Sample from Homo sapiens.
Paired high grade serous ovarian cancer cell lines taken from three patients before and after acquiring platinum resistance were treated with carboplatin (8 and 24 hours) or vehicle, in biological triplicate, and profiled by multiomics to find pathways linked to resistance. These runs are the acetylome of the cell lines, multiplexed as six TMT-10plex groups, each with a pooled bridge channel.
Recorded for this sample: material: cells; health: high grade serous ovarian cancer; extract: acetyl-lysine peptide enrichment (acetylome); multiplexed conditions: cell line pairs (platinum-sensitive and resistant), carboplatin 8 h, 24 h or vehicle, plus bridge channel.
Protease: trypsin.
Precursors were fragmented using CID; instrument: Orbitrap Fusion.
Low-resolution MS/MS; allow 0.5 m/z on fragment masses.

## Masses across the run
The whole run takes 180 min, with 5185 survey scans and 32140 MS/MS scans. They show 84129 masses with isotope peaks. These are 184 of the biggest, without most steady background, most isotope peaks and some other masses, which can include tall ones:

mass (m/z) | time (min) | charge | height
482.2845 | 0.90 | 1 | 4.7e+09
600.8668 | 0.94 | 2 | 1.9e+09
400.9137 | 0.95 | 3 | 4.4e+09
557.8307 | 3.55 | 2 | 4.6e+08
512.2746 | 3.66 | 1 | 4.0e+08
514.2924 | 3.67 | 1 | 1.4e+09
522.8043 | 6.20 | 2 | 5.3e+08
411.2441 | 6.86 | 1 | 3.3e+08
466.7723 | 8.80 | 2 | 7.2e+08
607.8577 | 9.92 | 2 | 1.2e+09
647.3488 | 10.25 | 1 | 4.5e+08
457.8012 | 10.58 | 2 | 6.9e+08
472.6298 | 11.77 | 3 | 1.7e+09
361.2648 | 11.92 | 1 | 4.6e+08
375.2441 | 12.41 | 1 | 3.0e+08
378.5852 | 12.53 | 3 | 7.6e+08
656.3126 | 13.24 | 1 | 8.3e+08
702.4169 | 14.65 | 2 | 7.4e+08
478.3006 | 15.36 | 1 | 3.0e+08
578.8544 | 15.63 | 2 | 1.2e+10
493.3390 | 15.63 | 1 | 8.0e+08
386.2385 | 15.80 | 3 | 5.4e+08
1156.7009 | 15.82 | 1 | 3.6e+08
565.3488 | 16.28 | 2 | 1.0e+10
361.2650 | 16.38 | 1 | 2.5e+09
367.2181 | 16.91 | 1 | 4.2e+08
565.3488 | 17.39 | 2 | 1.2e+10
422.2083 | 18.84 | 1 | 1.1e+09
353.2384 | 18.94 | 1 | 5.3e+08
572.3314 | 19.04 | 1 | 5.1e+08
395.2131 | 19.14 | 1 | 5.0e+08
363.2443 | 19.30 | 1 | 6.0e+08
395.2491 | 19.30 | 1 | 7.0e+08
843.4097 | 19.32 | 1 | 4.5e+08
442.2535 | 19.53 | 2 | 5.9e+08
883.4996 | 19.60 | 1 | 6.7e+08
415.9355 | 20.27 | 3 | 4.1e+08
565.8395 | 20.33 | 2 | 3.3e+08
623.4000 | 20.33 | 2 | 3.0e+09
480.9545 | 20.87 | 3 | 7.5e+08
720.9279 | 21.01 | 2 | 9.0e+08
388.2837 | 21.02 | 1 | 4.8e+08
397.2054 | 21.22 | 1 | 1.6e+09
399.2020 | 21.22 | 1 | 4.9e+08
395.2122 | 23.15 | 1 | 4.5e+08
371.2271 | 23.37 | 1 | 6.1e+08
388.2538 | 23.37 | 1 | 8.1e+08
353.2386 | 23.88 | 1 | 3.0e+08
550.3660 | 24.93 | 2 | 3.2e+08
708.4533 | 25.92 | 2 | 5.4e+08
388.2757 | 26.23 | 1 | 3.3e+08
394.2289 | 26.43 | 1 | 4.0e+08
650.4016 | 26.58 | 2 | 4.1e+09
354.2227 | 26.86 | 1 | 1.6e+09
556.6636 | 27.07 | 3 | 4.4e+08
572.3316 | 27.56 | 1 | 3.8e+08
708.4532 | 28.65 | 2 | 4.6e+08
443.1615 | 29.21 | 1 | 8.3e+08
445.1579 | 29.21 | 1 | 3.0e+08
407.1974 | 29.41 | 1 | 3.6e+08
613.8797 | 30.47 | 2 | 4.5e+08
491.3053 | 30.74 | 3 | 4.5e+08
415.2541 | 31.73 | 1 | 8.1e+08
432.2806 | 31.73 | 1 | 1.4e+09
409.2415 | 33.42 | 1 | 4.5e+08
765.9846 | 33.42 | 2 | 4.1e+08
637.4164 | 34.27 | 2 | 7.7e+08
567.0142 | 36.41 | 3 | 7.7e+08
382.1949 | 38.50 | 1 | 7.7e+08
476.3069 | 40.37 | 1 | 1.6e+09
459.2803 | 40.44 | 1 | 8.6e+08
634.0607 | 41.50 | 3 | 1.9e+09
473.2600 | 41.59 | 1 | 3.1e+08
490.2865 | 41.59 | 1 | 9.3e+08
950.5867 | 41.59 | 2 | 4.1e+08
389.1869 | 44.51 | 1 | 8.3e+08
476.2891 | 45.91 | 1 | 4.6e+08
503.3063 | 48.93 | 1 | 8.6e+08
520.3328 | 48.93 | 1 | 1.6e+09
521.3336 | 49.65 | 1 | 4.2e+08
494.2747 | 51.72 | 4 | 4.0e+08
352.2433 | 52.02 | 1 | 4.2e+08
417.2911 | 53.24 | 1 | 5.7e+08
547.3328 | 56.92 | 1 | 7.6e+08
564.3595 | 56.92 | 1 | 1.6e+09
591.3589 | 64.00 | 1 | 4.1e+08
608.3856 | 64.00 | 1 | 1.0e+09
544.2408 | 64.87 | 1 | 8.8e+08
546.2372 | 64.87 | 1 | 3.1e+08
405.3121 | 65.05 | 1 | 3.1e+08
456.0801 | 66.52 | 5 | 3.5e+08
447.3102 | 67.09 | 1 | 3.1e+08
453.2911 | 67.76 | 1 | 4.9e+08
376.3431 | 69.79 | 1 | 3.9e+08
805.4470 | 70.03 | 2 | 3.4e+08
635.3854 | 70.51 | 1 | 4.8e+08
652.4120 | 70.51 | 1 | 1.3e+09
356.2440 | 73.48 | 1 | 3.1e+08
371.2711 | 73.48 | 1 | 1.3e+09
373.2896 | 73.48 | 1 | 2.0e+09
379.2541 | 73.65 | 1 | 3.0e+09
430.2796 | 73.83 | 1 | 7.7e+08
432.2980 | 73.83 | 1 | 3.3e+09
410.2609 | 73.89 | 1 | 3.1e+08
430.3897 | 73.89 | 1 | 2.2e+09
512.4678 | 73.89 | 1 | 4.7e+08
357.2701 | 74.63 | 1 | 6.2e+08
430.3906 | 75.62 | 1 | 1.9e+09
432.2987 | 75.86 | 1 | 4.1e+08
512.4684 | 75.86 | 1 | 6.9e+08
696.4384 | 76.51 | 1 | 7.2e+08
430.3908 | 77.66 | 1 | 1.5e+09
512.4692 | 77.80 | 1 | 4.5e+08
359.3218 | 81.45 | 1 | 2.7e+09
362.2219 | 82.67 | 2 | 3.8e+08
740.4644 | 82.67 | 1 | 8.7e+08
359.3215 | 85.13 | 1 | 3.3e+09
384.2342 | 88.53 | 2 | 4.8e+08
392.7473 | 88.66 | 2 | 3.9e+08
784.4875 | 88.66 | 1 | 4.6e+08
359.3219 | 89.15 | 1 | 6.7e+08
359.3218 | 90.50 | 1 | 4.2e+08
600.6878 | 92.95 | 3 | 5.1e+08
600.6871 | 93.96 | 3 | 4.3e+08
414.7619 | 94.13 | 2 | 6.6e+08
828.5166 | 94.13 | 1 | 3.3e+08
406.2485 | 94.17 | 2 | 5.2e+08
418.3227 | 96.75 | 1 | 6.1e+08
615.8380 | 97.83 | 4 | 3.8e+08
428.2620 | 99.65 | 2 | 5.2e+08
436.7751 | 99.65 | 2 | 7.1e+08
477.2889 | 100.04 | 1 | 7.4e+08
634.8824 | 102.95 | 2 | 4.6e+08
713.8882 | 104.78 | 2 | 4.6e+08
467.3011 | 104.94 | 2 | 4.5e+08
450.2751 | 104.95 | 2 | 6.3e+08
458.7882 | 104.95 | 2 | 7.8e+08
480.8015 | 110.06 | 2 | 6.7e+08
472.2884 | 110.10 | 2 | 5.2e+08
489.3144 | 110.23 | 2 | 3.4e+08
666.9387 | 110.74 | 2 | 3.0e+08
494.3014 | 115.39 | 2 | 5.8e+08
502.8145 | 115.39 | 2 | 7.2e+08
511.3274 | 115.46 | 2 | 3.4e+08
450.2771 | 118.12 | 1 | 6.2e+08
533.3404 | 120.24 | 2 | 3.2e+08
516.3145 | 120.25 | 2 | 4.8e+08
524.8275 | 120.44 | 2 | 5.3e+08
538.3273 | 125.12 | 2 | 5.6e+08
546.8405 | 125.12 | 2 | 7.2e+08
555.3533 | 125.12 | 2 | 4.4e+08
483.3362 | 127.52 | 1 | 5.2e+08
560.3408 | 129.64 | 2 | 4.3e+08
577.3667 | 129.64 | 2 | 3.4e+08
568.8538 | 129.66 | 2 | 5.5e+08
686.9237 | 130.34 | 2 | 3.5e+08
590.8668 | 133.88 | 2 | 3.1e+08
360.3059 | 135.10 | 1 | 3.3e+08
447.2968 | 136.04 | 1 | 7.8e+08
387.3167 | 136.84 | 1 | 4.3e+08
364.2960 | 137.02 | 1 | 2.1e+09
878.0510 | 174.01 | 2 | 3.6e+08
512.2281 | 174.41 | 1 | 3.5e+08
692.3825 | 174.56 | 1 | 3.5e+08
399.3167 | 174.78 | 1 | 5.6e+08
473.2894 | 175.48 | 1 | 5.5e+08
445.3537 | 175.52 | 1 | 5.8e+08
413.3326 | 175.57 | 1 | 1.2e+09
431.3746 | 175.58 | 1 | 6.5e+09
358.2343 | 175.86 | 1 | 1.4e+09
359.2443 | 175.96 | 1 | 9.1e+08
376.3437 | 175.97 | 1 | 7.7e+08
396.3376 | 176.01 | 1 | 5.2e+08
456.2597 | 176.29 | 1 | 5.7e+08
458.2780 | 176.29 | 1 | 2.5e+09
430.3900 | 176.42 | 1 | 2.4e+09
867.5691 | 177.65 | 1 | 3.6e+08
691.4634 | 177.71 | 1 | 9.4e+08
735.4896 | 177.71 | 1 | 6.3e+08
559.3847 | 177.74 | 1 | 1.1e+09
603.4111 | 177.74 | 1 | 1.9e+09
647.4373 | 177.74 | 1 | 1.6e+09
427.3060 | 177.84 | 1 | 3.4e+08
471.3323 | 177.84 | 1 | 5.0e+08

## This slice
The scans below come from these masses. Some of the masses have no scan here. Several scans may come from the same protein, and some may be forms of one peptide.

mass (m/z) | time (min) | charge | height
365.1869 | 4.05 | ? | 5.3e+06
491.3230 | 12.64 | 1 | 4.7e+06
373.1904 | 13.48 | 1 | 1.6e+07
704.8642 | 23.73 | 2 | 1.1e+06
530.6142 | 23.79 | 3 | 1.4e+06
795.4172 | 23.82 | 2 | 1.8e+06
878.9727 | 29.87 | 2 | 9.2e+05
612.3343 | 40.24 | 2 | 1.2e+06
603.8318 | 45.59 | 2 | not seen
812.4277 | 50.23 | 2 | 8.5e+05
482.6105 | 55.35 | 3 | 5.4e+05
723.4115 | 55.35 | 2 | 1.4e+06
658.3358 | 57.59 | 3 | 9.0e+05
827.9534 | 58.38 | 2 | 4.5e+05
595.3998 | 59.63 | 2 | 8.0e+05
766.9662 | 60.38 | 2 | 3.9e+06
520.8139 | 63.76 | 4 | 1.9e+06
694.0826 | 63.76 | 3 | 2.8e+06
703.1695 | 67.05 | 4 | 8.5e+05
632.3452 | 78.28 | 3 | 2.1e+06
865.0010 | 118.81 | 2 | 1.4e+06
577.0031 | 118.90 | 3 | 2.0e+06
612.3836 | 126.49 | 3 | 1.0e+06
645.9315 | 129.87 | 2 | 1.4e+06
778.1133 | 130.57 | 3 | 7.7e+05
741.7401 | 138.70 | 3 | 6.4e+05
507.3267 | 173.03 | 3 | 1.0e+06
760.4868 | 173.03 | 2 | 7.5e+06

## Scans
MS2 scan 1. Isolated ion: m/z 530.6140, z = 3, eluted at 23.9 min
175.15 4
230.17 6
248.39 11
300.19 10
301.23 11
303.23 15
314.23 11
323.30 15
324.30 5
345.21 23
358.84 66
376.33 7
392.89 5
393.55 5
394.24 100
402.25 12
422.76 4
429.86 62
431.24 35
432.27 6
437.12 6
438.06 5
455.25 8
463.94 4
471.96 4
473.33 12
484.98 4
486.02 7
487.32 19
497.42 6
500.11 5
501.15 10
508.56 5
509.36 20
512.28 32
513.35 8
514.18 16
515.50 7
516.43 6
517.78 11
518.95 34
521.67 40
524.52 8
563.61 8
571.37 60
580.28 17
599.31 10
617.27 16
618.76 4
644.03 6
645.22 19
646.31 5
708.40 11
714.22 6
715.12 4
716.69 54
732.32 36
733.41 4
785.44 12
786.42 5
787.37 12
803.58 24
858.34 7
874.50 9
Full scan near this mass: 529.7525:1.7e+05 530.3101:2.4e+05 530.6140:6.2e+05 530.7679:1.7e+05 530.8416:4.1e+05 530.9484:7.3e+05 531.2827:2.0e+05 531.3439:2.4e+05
Interpretation: (+229.16)-GGK(+42.01)MAAADSVQQR (confident)
Matched peaks:
- 175.15: y1
- 303.23: y2
- 323.30: b4++
- 358.84: b5++
- 394.24: b6++
- 402.25: y7++
- 429.86: b7++
- 431.24: y3
- 432.27: y3 isotope
- 473.33: y9++
- 487.32: b8++
- 512.28: y4-H2O
- 513.35: y4-H2O isotope
- 514.18: b3
- 571.37: b10-H2O++
- 580.28: b10++
- 599.31: y5-H2O
- 617.27: y5
- 645.22: b4
- 646.31: b4 isotope
- 708.40: b12++
- 732.32: y6
- 733.41: y6 isotope
- 787.37: b6
- 858.34: b7
- 874.50: y8

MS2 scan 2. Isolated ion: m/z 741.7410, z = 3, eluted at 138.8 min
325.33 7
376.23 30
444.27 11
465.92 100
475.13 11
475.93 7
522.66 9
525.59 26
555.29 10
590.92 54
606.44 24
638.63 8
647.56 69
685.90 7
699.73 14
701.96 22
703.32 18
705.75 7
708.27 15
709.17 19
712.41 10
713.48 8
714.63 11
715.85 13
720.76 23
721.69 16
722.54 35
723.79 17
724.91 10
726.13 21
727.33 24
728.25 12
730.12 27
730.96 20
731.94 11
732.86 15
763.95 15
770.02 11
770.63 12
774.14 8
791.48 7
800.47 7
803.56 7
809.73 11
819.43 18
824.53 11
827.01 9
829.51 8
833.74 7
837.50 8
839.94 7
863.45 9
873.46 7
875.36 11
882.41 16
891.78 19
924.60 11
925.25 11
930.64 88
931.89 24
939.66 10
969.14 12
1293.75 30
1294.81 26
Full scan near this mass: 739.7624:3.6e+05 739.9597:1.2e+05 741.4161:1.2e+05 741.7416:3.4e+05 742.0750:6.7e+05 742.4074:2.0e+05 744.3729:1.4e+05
Interpretation: (+229.16)-YGDLANWMIPGK(+42.01)MVK(+229.16) (confident)
Matched peaks:
- 376.23: y1
- 465.92: y6++
- 522.66: y7++
- 525.59: b7++
- 590.92: b8++
- 606.44: y3
- 638.63: b9-H2O++
- 647.56: b9++
- 800.47: b12-H2O++
- 809.73: b12++
- 833.74: y5
- 863.45: b6
- 875.36: b13++
- 924.60: b14++
- 930.64: y6
- 1293.75: b9
- 1294.81: b9 isotope

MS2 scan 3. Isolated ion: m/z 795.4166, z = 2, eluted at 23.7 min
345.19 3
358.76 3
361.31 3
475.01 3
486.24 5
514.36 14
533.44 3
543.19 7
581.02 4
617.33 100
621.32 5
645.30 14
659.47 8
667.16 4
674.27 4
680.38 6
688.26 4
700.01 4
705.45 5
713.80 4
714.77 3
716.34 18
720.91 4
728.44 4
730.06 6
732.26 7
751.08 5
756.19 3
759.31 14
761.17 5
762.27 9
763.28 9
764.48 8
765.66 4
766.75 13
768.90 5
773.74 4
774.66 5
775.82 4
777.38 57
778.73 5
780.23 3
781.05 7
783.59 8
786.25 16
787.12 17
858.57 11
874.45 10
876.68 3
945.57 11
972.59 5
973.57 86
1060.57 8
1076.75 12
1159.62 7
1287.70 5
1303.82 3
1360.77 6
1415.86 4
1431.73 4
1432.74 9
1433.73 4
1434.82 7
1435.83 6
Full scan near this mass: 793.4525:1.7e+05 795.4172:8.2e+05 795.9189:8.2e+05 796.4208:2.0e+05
The same neutral mass as scan 1, at another charge and at about the same time. Recurring here: that scan's b3, b4, b7, y5, y6 and y8.
Interpretation: (+229.16)-GGK(+42.01)MAAADSVQQR (confident)
Matched peaks:
- 486.24: a3
- 514.36: b3
- 617.33: y5
- 645.30: b4
- 716.34: b5
- 732.26: y6
- 858.57: b7
- 874.45: y8
- 945.57: y9
- 973.57: b8
- 1060.57: b9
- 1076.75: y10
- 1159.62: b10
- 1287.70: b11
- 1303.82: y12
- 1415.86: b12

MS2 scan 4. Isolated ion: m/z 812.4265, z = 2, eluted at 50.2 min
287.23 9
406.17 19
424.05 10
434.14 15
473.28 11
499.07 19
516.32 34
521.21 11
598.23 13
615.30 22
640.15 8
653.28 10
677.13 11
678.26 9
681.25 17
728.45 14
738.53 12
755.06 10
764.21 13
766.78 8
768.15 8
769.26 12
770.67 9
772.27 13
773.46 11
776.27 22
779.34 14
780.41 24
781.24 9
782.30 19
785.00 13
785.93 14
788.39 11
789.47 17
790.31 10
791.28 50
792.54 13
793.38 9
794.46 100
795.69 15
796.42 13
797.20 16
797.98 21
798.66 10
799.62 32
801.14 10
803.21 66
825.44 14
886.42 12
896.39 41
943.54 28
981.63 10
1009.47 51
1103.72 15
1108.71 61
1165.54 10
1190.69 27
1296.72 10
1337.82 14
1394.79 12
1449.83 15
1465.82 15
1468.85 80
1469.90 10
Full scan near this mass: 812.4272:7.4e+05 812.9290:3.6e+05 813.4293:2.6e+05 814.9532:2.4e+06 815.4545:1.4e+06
Interpretation: (+229.16)-GFSC(+57.02)GSAIVGGGK(+42.01)R (confident)
Matched peaks:
- 287.23: b1
- 406.17: a2
- 434.14: b2
- 516.32: y5
- 521.21: b3
- 615.30: y6
- 653.28: a4
- 681.25: b4
- 728.45: y7
- 738.53: b5
- 799.62: y8
- 803.21: p-H2O++
- 825.44: b6
- 886.42: y9
- 896.39: b7
- 943.54: y10
- 1009.47: b8
- 1103.72: y11
- 1108.71: b9
- 1165.54: b10
- 1190.69: y12
- 1337.82: y13
- 1449.83: b13

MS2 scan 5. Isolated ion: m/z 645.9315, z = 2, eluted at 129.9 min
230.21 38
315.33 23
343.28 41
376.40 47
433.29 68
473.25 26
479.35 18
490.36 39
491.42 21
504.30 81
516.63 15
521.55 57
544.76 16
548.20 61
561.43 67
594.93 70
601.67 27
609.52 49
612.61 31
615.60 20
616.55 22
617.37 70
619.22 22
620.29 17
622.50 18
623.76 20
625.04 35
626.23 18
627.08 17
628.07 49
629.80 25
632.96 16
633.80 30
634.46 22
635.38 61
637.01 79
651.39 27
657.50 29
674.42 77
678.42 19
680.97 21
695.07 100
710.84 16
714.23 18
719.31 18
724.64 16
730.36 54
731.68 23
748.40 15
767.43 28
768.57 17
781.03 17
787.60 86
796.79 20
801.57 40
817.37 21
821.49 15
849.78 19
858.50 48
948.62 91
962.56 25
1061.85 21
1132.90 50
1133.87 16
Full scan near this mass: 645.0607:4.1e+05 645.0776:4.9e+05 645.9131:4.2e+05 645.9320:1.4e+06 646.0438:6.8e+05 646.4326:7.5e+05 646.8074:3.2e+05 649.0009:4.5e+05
Interpretation: (+229.16)-IFALLAGK(+229.16) (confident)
Matched peaks:
- 315.33: a1
- 343.28: b1
- 376.40: y1
- 433.29: y2
- 490.36: b2
- 504.30: y3
- 561.43: b3
- 617.37: y4
- 637.01: p-H2O++
- 674.42: b4
- 730.36: y5
- 787.60: b5
- 801.57: y6
- 858.50: b6
- 948.62: y7

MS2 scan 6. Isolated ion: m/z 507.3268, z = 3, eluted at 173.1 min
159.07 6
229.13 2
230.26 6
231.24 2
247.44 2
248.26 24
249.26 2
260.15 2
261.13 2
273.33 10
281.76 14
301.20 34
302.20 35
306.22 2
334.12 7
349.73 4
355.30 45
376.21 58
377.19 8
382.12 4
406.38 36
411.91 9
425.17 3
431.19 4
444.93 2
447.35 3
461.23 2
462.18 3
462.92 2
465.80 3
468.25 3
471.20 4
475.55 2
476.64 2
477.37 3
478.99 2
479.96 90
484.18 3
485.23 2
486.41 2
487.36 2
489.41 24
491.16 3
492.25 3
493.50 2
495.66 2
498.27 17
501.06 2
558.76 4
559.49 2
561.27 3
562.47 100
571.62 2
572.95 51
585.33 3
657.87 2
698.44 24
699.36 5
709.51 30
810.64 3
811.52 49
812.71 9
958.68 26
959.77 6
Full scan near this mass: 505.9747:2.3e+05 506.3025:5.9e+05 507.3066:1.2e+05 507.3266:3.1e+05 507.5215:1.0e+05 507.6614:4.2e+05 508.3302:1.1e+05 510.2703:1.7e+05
Interpretation: (+229.16)-ELILLFWK(+229.16) (confident)
Matched peaks:
- 159.07: immonium W
- 281.76: y2++
- 349.73: b4++
- 355.30: y3++
- 376.21: y1
- 377.19: y1 isotope
- 406.38: b5++
- 411.91: y4++
- 468.25: y5++
- 479.96: b6++
- 562.47: y2
- 572.95: b7++
- 585.33: b3
- 698.44: b4
- 699.36: b4 isotope
- 709.51: y3
- 811.52: b5
- 812.71: b5 isotope
- 958.68: b6
- 959.77: b6 isotope

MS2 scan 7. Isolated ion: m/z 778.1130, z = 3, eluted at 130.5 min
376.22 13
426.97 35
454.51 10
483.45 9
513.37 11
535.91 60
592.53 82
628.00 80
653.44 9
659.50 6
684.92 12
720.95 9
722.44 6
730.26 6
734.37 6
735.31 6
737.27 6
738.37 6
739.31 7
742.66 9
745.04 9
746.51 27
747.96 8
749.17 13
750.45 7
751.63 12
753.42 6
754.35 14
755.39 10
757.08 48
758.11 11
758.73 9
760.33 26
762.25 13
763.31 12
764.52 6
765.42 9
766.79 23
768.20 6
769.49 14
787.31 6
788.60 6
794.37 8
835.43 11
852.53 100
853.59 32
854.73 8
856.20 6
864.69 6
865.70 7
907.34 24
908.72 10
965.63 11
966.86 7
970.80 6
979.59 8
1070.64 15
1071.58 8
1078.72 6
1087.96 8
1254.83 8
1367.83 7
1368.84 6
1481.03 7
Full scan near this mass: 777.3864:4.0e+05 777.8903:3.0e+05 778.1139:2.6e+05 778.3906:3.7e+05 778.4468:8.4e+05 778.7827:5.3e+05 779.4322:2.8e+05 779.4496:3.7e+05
Interpretation: (+229.16)-QC(+57.02)LYLYLALLPQNHK(+229.16) (confident)
Matched peaks:
- 376.22: y1
- 426.97: y5++
- 454.51: b5++
- 483.45: y6++
- 513.37: y2
- 535.91: b6++
- 592.53: b7++
- 628.00: b8++
- 738.37: y4-NH3
- 794.37: b4
- 835.43: y5-NH3
- 852.53: y5
- 965.63: y6
- 1070.64: b6
- 1071.58: b6 isotope
- 1078.72: y7
- 1254.83: b8
- 1367.83: b9
- 1368.84: b9 isotope

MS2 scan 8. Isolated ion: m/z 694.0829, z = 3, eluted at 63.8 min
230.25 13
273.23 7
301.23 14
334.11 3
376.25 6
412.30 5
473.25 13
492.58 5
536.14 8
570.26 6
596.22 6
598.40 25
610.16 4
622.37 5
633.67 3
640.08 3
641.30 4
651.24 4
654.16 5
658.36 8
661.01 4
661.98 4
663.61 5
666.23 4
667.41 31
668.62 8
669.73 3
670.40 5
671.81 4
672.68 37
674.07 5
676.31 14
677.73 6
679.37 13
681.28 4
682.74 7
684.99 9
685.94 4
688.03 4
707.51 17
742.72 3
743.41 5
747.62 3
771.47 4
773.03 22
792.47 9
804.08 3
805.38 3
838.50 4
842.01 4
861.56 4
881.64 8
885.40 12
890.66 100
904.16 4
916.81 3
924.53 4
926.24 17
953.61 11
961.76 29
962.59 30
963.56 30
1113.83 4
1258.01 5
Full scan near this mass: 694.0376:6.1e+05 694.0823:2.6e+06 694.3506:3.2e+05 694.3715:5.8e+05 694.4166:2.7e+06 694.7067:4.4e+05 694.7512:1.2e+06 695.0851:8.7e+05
Interpretation: (+229.16)-APVVTGK(+42.01)FGERPPPK(+229.16) (confident)
Matched peaks:
- 273.23: a1
- 301.23: b1
- 376.25: y1
- 412.30: y5++
- 473.25: y2
- 536.14: b8++
- 667.41: y4
- 679.37: b5-H2O
- 707.51: b11++
- 792.47: y12++
- 842.01: y13++
- 881.64: y14-H2O++
- 890.66: y14++
- 924.53: b7

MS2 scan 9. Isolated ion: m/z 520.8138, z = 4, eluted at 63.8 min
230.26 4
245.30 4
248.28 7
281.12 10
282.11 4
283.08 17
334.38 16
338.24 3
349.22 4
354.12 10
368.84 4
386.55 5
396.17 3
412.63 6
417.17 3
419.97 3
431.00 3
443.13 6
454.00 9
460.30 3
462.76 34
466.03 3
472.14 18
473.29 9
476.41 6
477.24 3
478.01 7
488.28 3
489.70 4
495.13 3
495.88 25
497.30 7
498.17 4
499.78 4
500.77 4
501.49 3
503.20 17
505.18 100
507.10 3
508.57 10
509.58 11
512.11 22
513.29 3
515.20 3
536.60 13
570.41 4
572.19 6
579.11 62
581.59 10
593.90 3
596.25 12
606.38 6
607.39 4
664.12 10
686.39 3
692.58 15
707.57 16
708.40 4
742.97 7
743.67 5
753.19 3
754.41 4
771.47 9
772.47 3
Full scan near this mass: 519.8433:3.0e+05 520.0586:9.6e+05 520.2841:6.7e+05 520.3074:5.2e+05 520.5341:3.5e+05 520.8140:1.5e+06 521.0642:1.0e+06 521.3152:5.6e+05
Interpretation: (+229.16)-APVVTGK(+42.01)FGERPPPK(+229.16) (confident)
Matched peaks:
- 334.38: y4++
- 454.00: b7-H2O++
- 462.76: b7++
- 472.14: b11+++
- 495.88: y11+++
- 497.30: b3
- 505.18: y7++
- 536.60: b8++ or b13+++
- 579.11: y8++
- 596.25: b4
- 664.12: y9++
- 692.58: y10++
- 707.57: b11++
- 754.41: b6

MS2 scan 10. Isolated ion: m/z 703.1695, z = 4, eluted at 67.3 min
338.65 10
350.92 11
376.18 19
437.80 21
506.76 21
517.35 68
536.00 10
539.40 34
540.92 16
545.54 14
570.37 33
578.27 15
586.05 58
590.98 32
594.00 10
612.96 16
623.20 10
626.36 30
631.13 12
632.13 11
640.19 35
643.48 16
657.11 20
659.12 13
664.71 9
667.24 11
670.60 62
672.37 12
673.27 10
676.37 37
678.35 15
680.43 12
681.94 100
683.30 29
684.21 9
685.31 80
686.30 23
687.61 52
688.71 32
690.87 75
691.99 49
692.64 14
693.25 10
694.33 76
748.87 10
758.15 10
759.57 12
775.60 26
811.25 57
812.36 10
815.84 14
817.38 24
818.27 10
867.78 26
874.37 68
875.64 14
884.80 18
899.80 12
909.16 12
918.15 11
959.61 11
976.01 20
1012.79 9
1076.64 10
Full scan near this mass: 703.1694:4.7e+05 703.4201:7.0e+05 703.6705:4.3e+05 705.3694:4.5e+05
Interpretation: (+229.16)-LK(+229.16)PTNPAAQK(+42.01)ALTTPTHYK(+229.16) (confident)
Matched peaks:
- 350.92: b2++
- 376.18: y1
- 517.35: b10+++
- 539.40: y2
- 590.98: b7++
- 626.36: b8++
- 631.13: y9++
- 676.37: y3
- 690.87: b9++
- 775.60: b10++
- 811.25: b11++
- 815.84: y12++
- 867.78: b12++
- 874.37: y5
- 899.80: y14++
- 918.15: b13++
- 1012.79: b5
- 1076.64: y7

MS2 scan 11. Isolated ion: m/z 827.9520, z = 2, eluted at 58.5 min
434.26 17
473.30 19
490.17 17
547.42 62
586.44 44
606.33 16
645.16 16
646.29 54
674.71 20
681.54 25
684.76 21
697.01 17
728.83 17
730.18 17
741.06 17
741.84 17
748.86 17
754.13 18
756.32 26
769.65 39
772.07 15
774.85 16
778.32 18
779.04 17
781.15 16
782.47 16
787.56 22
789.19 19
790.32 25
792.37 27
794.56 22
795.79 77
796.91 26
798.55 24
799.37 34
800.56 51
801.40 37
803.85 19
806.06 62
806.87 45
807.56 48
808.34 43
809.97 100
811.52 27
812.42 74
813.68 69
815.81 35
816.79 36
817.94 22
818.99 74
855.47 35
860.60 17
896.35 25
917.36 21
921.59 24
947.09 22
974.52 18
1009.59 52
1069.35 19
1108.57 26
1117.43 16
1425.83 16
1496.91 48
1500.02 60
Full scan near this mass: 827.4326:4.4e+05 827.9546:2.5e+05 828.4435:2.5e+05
Compared with scan 4, the neutral mass is about 31.05 Da heavier. The peaks in common include that scan's b2, b4, b7, b8 and b9. Moved by the same mass: that scan's y5 to 547.42 (y4 here), y6 to 646.29 (y5 here), y10 to 974.52 (y9 here).
Interpretation: (+229.16)-GFSC(+57.02)GSAIVGGGK(+229.16) (confident)
Matched peaks:
- 434.26: b2
- 473.30: y3-NH3
- 490.17: y3
- 547.42: y4
- 646.29: y5
- 681.54: b4
- 818.99: p-H2O++
- 896.35: b7
- 974.52: y9
- 1009.59: b8
- 1108.57: b9

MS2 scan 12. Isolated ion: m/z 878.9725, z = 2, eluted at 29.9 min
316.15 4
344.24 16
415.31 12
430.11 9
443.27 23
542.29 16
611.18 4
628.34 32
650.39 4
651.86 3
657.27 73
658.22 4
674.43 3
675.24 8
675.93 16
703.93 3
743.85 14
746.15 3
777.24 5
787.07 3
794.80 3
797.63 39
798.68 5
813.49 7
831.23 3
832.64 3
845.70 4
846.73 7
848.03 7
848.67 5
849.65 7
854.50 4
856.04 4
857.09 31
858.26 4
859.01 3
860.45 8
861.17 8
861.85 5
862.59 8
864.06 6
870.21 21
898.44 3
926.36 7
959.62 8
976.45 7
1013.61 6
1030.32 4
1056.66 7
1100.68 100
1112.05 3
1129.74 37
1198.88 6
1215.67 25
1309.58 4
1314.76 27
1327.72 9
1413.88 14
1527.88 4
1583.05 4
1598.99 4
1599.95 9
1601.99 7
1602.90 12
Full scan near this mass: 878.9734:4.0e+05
Interpretation: (+229.16)-NVVDSSQK(+42.01)PTPSAR (confident)
Matched peaks:
- 344.24: b1
- 415.31: a2
- 430.11: y4
- 443.27: b2
- 542.29: b3
- 628.34: y6
- 657.27: b4
- 658.22: b4 isotope
- 813.49: b6-H2O
- 870.21: p-H2O++
- 959.62: b7
- 1013.61: y9
- 1100.68: y10
- 1129.74: b8
- 1215.67: y11
- 1309.58: b10-H2O
- 1314.76: y12
- 1327.72: b10
- 1413.88: y13
- 1583.05: b13

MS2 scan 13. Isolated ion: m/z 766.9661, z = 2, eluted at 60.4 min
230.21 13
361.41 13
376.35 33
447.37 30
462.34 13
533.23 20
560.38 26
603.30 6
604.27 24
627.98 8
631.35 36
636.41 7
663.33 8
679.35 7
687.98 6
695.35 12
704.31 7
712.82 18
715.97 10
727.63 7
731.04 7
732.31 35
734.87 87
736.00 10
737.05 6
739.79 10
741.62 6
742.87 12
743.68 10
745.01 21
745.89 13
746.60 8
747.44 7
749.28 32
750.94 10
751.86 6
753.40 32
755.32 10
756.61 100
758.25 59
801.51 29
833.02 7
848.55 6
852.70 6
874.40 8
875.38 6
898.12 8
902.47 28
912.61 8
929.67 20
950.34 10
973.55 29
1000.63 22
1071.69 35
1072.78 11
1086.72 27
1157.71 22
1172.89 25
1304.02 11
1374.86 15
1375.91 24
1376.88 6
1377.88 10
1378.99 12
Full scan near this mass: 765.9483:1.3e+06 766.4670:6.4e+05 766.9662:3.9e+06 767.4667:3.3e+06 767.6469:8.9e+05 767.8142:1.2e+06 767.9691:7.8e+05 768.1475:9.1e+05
Interpretation: (+229.16)-MTAAQK(+42.01)ALAK(+229.16) (confident)
Matched peaks:
- 361.41: b1
- 376.35: y1
- 447.37: y2
- 462.34: b2
- 533.23: b3
- 560.38: y3
- 604.27: b4
- 631.35: y4
- 704.31: a5
- 732.31: b5
- 758.25: p-H2O++
- 801.51: y5
- 902.47: b6
- 912.61: y6-NH3
- 929.67: y6
- 973.55: b7
- 1000.63: y7
- 1071.69: y8
- 1072.78: y8 isotope
- 1086.72: b8
- 1157.71: b9
- 1172.89: y9

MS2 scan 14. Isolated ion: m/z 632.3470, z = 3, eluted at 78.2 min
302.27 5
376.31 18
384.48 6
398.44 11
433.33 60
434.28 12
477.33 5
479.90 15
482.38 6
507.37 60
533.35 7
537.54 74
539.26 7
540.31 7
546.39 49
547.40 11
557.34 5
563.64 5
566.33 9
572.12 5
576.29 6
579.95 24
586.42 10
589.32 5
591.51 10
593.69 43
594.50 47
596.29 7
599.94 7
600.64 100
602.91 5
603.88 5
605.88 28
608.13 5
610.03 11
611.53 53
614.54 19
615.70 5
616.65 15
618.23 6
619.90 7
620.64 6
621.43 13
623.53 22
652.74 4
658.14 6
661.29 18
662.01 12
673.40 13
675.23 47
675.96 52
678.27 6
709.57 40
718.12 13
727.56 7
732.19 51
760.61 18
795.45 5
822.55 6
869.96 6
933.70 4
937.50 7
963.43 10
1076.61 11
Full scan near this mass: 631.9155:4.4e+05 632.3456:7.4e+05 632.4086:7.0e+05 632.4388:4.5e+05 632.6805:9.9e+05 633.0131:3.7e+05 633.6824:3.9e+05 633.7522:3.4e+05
Interpretation: (+229.16)-WNQHYDLYIGK(+229.16) (probable)
Matched peaks:
- 376.31: y1
- 398.44: b4++
- 433.33: y2
- 434.28: y2 isotope
- 479.90: b5++
- 537.54: b6++
- 546.39: y3
- 547.40: y3 isotope
- 593.69: b7++
- 675.23: b8++
- 709.57: y4
- 732.19: b9++
- 760.61: b10++
- 795.45: b4
- 822.55: y5
- 937.50: y6

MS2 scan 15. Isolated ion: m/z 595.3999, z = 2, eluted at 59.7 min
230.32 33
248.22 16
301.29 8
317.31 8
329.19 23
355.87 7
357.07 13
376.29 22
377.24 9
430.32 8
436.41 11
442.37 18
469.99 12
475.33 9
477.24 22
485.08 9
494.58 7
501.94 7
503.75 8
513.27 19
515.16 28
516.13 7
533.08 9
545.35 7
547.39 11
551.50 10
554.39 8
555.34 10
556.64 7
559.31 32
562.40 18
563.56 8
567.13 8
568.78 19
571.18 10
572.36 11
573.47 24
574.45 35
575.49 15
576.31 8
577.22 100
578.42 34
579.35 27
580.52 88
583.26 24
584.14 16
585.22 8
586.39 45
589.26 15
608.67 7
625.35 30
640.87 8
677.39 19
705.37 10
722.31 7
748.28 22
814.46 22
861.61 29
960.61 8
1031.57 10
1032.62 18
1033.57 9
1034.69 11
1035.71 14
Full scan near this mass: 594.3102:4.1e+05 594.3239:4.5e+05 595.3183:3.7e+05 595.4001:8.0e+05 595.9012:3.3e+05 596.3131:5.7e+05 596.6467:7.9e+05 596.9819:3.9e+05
Interpretation: (+229.16)-VLATVTK(+229.16) (likely)
Matched peaks:
- 301.29: a1
- 329.19: b1
- 376.29: y1
- 442.37: b2
- 477.24: y2
- 513.27: b3
- 559.31: y3-NH3
- 576.31: y3
- 586.39: p-H2O++
- 677.39: y4
- 814.46: b6
- 861.61: y6

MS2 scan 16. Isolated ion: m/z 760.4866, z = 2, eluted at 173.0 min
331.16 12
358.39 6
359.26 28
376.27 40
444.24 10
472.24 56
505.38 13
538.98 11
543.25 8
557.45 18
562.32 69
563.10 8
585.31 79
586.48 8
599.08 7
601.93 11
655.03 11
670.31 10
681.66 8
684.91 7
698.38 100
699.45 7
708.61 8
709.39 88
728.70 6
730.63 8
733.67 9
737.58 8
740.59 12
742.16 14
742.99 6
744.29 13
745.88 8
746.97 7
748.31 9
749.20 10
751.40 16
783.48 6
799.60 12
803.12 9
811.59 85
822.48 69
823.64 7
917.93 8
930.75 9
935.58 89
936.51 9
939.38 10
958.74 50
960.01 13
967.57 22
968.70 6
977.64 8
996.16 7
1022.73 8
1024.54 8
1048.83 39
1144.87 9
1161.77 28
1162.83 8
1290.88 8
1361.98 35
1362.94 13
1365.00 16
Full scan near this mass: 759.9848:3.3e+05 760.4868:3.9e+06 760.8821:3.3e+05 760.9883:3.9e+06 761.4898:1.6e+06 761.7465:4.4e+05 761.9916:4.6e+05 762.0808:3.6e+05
Same neutral mass as scan 6, in a different charge state and at about the same time. Recurring here: that scan's b3, b4, b5, b6, y1, y2 and y3.
Interpretation: (+229.16)-ELILLFWK(+229.16) (confident)
Matched peaks:
- 331.16: a1
- 358.39: y1-H2O
- 359.26: b1 or y1-NH3
- 376.27: y1
- 444.24: a2
- 472.24: b2
- 557.45: a3
- 562.32: y2
- 585.31: b3
- 586.48: b3 isotope
- 698.38: b4
- 699.45: b4 isotope
- 709.39: y3
- 751.40: p-H2O++
- 783.48: a5
- 811.59: b5
- 822.48: y4
- 823.64: y4 isotope
- 935.58: y5
- 936.51: y5 isotope
- 958.74: b6
- 1048.83: y6
- 1161.77: y7
- 1162.83: y7 isotope

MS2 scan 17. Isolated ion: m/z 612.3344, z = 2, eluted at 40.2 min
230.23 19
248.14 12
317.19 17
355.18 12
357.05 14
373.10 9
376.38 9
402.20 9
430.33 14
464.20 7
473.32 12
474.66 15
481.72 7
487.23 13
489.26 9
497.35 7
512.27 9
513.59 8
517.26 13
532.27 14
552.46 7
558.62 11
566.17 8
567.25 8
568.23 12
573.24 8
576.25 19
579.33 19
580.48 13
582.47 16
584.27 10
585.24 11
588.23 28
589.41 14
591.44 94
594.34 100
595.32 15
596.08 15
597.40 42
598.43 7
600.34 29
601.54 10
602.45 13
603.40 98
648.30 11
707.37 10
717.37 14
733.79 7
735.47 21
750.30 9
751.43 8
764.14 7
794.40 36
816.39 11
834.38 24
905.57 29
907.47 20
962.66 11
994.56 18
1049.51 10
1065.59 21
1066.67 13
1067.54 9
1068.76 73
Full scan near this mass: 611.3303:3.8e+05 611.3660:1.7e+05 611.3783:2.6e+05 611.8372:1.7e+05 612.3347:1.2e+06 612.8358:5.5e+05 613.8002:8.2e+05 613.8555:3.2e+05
Interpretation: (+229.16)-SISMSVAGSR (confident)
Matched peaks:
- 317.19: b1
- 373.10: y4-NH3
- 402.20: a2
- 430.33: b2
- 489.26: y5 or a3
- 517.26: b3
- 576.25: y6
- 603.40: p-H2O++
- 648.30: b4
- 707.37: y7
- 717.37: b5-H2O
- 735.47: b5
- 794.40: y8
- 816.39: b6-H2O
- 834.38: b6
- 905.57: b7
- 907.47: y9
- 962.66: b8
- 1049.51: b9

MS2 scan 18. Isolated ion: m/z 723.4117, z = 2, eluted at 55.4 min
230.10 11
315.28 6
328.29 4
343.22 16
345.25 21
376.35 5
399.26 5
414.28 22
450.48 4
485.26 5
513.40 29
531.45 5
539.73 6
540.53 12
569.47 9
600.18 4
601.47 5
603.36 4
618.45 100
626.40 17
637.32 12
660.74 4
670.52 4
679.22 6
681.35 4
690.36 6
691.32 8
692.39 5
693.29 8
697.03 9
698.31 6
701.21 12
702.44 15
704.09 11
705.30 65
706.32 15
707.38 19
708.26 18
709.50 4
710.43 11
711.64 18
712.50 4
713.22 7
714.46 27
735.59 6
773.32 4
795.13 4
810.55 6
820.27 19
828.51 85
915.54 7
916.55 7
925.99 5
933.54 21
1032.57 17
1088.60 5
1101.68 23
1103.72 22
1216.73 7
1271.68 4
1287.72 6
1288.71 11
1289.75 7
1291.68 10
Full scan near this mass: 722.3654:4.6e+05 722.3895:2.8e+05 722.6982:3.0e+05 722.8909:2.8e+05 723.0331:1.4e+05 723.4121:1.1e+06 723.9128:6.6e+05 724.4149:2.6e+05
Interpretation: (+229.16)-LAVISDSGEK(+42.01)R (confident)
Matched peaks:
- 315.28: a1
- 328.29: y2-NH3
- 343.22: b1
- 345.25: y2
- 414.28: b2
- 485.26: a3
- 513.40: b3
- 531.45: y4
- 601.47: y5-NH3
- 618.45: y5
- 626.40: b4
- 714.46: p-H2O++
- 810.55: b6-H2O
- 820.27: y7
- 828.51: b6
- 933.54: y8
- 1032.57: y9
- 1101.68: b9
- 1103.72: y10
- 1271.68: b10

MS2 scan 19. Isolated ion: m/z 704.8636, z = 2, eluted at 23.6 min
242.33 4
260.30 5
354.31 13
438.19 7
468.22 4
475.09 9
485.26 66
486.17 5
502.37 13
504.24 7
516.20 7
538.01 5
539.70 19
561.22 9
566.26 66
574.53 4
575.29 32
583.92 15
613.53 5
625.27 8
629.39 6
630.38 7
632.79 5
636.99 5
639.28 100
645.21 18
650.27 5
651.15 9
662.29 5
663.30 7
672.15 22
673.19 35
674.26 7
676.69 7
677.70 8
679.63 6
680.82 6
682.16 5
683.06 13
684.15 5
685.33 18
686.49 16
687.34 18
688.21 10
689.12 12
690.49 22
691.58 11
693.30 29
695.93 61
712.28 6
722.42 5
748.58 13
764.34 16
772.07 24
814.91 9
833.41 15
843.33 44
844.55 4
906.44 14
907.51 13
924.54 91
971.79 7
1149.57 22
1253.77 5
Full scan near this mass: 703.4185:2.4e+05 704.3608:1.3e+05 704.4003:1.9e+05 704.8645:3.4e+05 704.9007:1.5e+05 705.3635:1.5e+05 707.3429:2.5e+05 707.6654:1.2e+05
Interpretation: no confident match

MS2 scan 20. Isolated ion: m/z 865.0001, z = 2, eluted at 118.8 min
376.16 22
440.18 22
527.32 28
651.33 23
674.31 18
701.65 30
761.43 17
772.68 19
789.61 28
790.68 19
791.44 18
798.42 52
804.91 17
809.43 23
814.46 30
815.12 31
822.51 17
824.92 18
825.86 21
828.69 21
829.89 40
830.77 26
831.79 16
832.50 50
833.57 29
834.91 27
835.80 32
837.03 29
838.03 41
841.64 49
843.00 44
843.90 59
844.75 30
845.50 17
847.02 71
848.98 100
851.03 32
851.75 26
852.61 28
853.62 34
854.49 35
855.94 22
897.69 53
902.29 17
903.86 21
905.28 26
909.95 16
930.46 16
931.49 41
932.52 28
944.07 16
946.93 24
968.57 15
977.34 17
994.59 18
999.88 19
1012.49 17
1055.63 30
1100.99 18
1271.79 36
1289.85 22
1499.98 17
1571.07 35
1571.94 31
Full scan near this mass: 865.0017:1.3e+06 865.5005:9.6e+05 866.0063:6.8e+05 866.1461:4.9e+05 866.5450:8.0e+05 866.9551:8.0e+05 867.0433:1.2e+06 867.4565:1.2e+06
Interpretation: (+229.16)-PLSFSAVFSTSK(+229.16) (confident)
Matched peaks:
- 376.16: y1
- 440.18: b2
- 527.32: b3
- 651.33: y4
- 674.31: b4
- 761.43: b5
- 798.42: y5
- 814.46: b6-H2O
- 832.50: b6
- 833.57: b6 isotope
- 855.94: p-H2O++
- 897.69: y6
- 931.49: b7
- 932.52: b7 isotope
- 968.57: y7
- 1055.63: y8
- 1289.85: y10

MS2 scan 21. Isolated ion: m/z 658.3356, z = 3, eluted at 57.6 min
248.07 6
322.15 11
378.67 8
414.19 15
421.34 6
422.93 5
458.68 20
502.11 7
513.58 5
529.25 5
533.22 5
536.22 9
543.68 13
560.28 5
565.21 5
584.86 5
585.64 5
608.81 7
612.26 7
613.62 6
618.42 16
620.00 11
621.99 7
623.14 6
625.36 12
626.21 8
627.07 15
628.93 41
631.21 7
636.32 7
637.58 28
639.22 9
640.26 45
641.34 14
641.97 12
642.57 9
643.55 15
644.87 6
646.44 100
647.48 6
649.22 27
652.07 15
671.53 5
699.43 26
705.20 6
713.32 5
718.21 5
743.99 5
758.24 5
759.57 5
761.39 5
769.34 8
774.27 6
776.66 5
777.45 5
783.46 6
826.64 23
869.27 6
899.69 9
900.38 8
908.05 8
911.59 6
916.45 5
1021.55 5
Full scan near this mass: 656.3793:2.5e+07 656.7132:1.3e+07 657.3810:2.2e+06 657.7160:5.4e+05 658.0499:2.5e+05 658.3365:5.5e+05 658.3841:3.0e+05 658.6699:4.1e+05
Interpretation: (+229.16)-GGQNSTAASTK(+42.01)YDVFR (confident)
Matched peaks:
- 322.15: y2
- 421.34: y3
- 458.68: b8++
- 529.25: y8++
- 536.22: y4
- 628.93: b11-H2O++
- 641.97: y11-H2O++
- 699.43: y5
- 774.27: b6
- 826.64: b14++
- 900.38: b15++
- 916.45: b8

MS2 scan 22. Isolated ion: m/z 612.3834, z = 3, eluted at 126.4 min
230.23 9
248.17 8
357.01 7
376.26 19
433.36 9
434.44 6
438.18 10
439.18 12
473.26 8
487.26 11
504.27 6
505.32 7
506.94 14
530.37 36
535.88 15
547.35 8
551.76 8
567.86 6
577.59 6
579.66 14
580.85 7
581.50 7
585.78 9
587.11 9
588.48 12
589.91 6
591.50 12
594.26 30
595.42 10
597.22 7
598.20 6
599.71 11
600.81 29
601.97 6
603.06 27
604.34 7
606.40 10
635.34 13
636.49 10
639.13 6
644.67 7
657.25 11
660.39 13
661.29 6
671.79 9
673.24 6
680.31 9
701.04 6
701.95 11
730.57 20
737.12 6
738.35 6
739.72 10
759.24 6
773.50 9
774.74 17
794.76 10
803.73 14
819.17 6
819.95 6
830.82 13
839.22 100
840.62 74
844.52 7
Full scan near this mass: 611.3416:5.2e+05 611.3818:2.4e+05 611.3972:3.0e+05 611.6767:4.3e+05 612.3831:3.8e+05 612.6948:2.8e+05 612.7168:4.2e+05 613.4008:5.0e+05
Interpretation: (+229.16)-GFLLLASLRQMK(+229.16) (confident)
Matched peaks:
- 376.26: y1
- 547.35: b3
- 588.48: y8++
- 600.81: b9++
- 606.40: p-H2O+++
- 635.34: y3
- 660.39: b4
- 661.29: b4 isotope
- 730.57: b11++
- 773.50: b5
- 844.52: b6

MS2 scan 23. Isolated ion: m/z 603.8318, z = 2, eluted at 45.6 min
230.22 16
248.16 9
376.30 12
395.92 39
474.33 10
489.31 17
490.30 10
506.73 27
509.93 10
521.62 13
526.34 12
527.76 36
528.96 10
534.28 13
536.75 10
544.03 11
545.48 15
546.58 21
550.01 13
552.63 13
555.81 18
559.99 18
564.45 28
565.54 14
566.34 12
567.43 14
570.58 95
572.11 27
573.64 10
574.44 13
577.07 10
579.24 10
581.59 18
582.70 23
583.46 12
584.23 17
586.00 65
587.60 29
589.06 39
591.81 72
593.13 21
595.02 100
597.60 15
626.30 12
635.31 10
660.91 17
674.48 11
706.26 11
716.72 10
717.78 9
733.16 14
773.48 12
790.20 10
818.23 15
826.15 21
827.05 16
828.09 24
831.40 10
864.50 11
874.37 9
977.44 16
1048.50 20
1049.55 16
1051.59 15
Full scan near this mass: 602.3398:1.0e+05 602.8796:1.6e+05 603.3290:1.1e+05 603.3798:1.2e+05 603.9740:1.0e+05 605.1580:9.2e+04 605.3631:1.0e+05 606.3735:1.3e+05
Interpretation: no peptide assigned

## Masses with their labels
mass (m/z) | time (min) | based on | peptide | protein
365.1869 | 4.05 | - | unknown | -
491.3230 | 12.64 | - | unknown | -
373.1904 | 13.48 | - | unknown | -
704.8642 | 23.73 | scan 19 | unknown | -
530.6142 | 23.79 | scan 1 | (+229.16)-GGK(+42.01)MAAADSVQQR | SRRM1
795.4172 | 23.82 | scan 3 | (+229.16)-GGK(+42.01)MAAADSVQQR | SRRM1
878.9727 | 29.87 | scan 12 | (+229.16)-NVVDSSQK(+42.01)PTPSAR | KMT2A
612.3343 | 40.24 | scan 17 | (+229.16)-SISMSVAGSR | KRT4 (or a close relative), a contaminant
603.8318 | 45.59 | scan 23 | unknown | -
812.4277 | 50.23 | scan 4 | (+229.16)-GFSC(+57.02)GSAIVGGGK(+42.01)R | KRT4 (or a close relative), a contaminant
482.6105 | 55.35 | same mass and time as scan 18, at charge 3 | (+229.16)-LAVISDSGEK(+42.01)R | KMT2A
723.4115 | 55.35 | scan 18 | (+229.16)-LAVISDSGEK(+42.01)R | KMT2A
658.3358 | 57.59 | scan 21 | (+229.16)-GGQNSTAASTK(+42.01)YDVFR | SYNRG
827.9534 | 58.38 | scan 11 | (+229.16)-GFSC(+57.02)GSAIVGGGK(+229.16) | KRT4 (or a close relative), a contaminant
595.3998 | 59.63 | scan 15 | (+229.16)-VLATVTK(+229.16) (uncertain) | -
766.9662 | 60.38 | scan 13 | (+229.16)-MTAAQK(+42.01)ALAK(+229.16) | RNASEH2B
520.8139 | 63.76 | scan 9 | (+229.16)-APVVTGK(+42.01)FGERPPPK(+229.16) | RBPJ
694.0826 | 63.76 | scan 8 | (+229.16)-APVVTGK(+42.01)FGERPPPK(+229.16) | RBPJ
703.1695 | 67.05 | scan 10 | (+229.16)-LK(+229.16)PTNPAAQK(+42.01)ALTTPTHYK(+229.16) | NUP98
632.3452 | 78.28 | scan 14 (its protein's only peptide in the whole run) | (+229.16)-WNQHYDLYIGK(+229.16) | SMURF2 (rests on one peptide)
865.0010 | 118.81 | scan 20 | (+229.16)-PLSFSAVFSTSK(+229.16) | SYNRG
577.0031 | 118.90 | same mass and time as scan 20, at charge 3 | (+229.16)-PLSFSAVFSTSK(+229.16) | SYNRG
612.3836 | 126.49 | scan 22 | (+229.16)-GFLLLASLRQMK(+229.16) | THBS1
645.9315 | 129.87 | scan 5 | (+229.16)-IFALLAGK(+229.16) | NUP98
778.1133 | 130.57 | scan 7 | (+229.16)-QC(+57.02)LYLYLALLPQNHK(+229.16) | SYMPK
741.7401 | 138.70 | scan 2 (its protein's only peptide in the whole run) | (+229.16)-YGDLANWMIPGK(+42.01)MVK(+229.16) | OXCT1 (rests on one peptide)
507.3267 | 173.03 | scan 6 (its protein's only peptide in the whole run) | (+229.16)-ELILLFWK(+229.16) | ESRP1 (rests on one peptide)
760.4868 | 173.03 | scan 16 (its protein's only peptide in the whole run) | (+229.16)-ELILLFWK(+229.16) | ESRP1 (rests on one peptide)

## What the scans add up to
- Scans 4, 11 and 17: 3 peptides of Keratin, type II cytoskeletal 4 (KRT4, P19013), a common contaminant. These scans cover residues 14-27 and 60-69 of its 520 residues.
- Scans 5 and 10: 2 peptides of Nuclear pore complex protein Nup98-Nup96 (NUP98, P52948). These scans cover residues 533-551 and 1398-1405 of its 1817 residues.
- Scans 12 and 18: 2 peptides of Histone-lysine N-methyltransferase 2A (KMT2A, Q03164). These scans cover residues 1236-1249 and 2949-2959 of its 3969 residues.
- Scans 20 and 21: 2 peptides of Synergin gamma (SYNRG, Q9UMZ2). These scans cover residues 630-641 and 734-749 of its 1314 residues.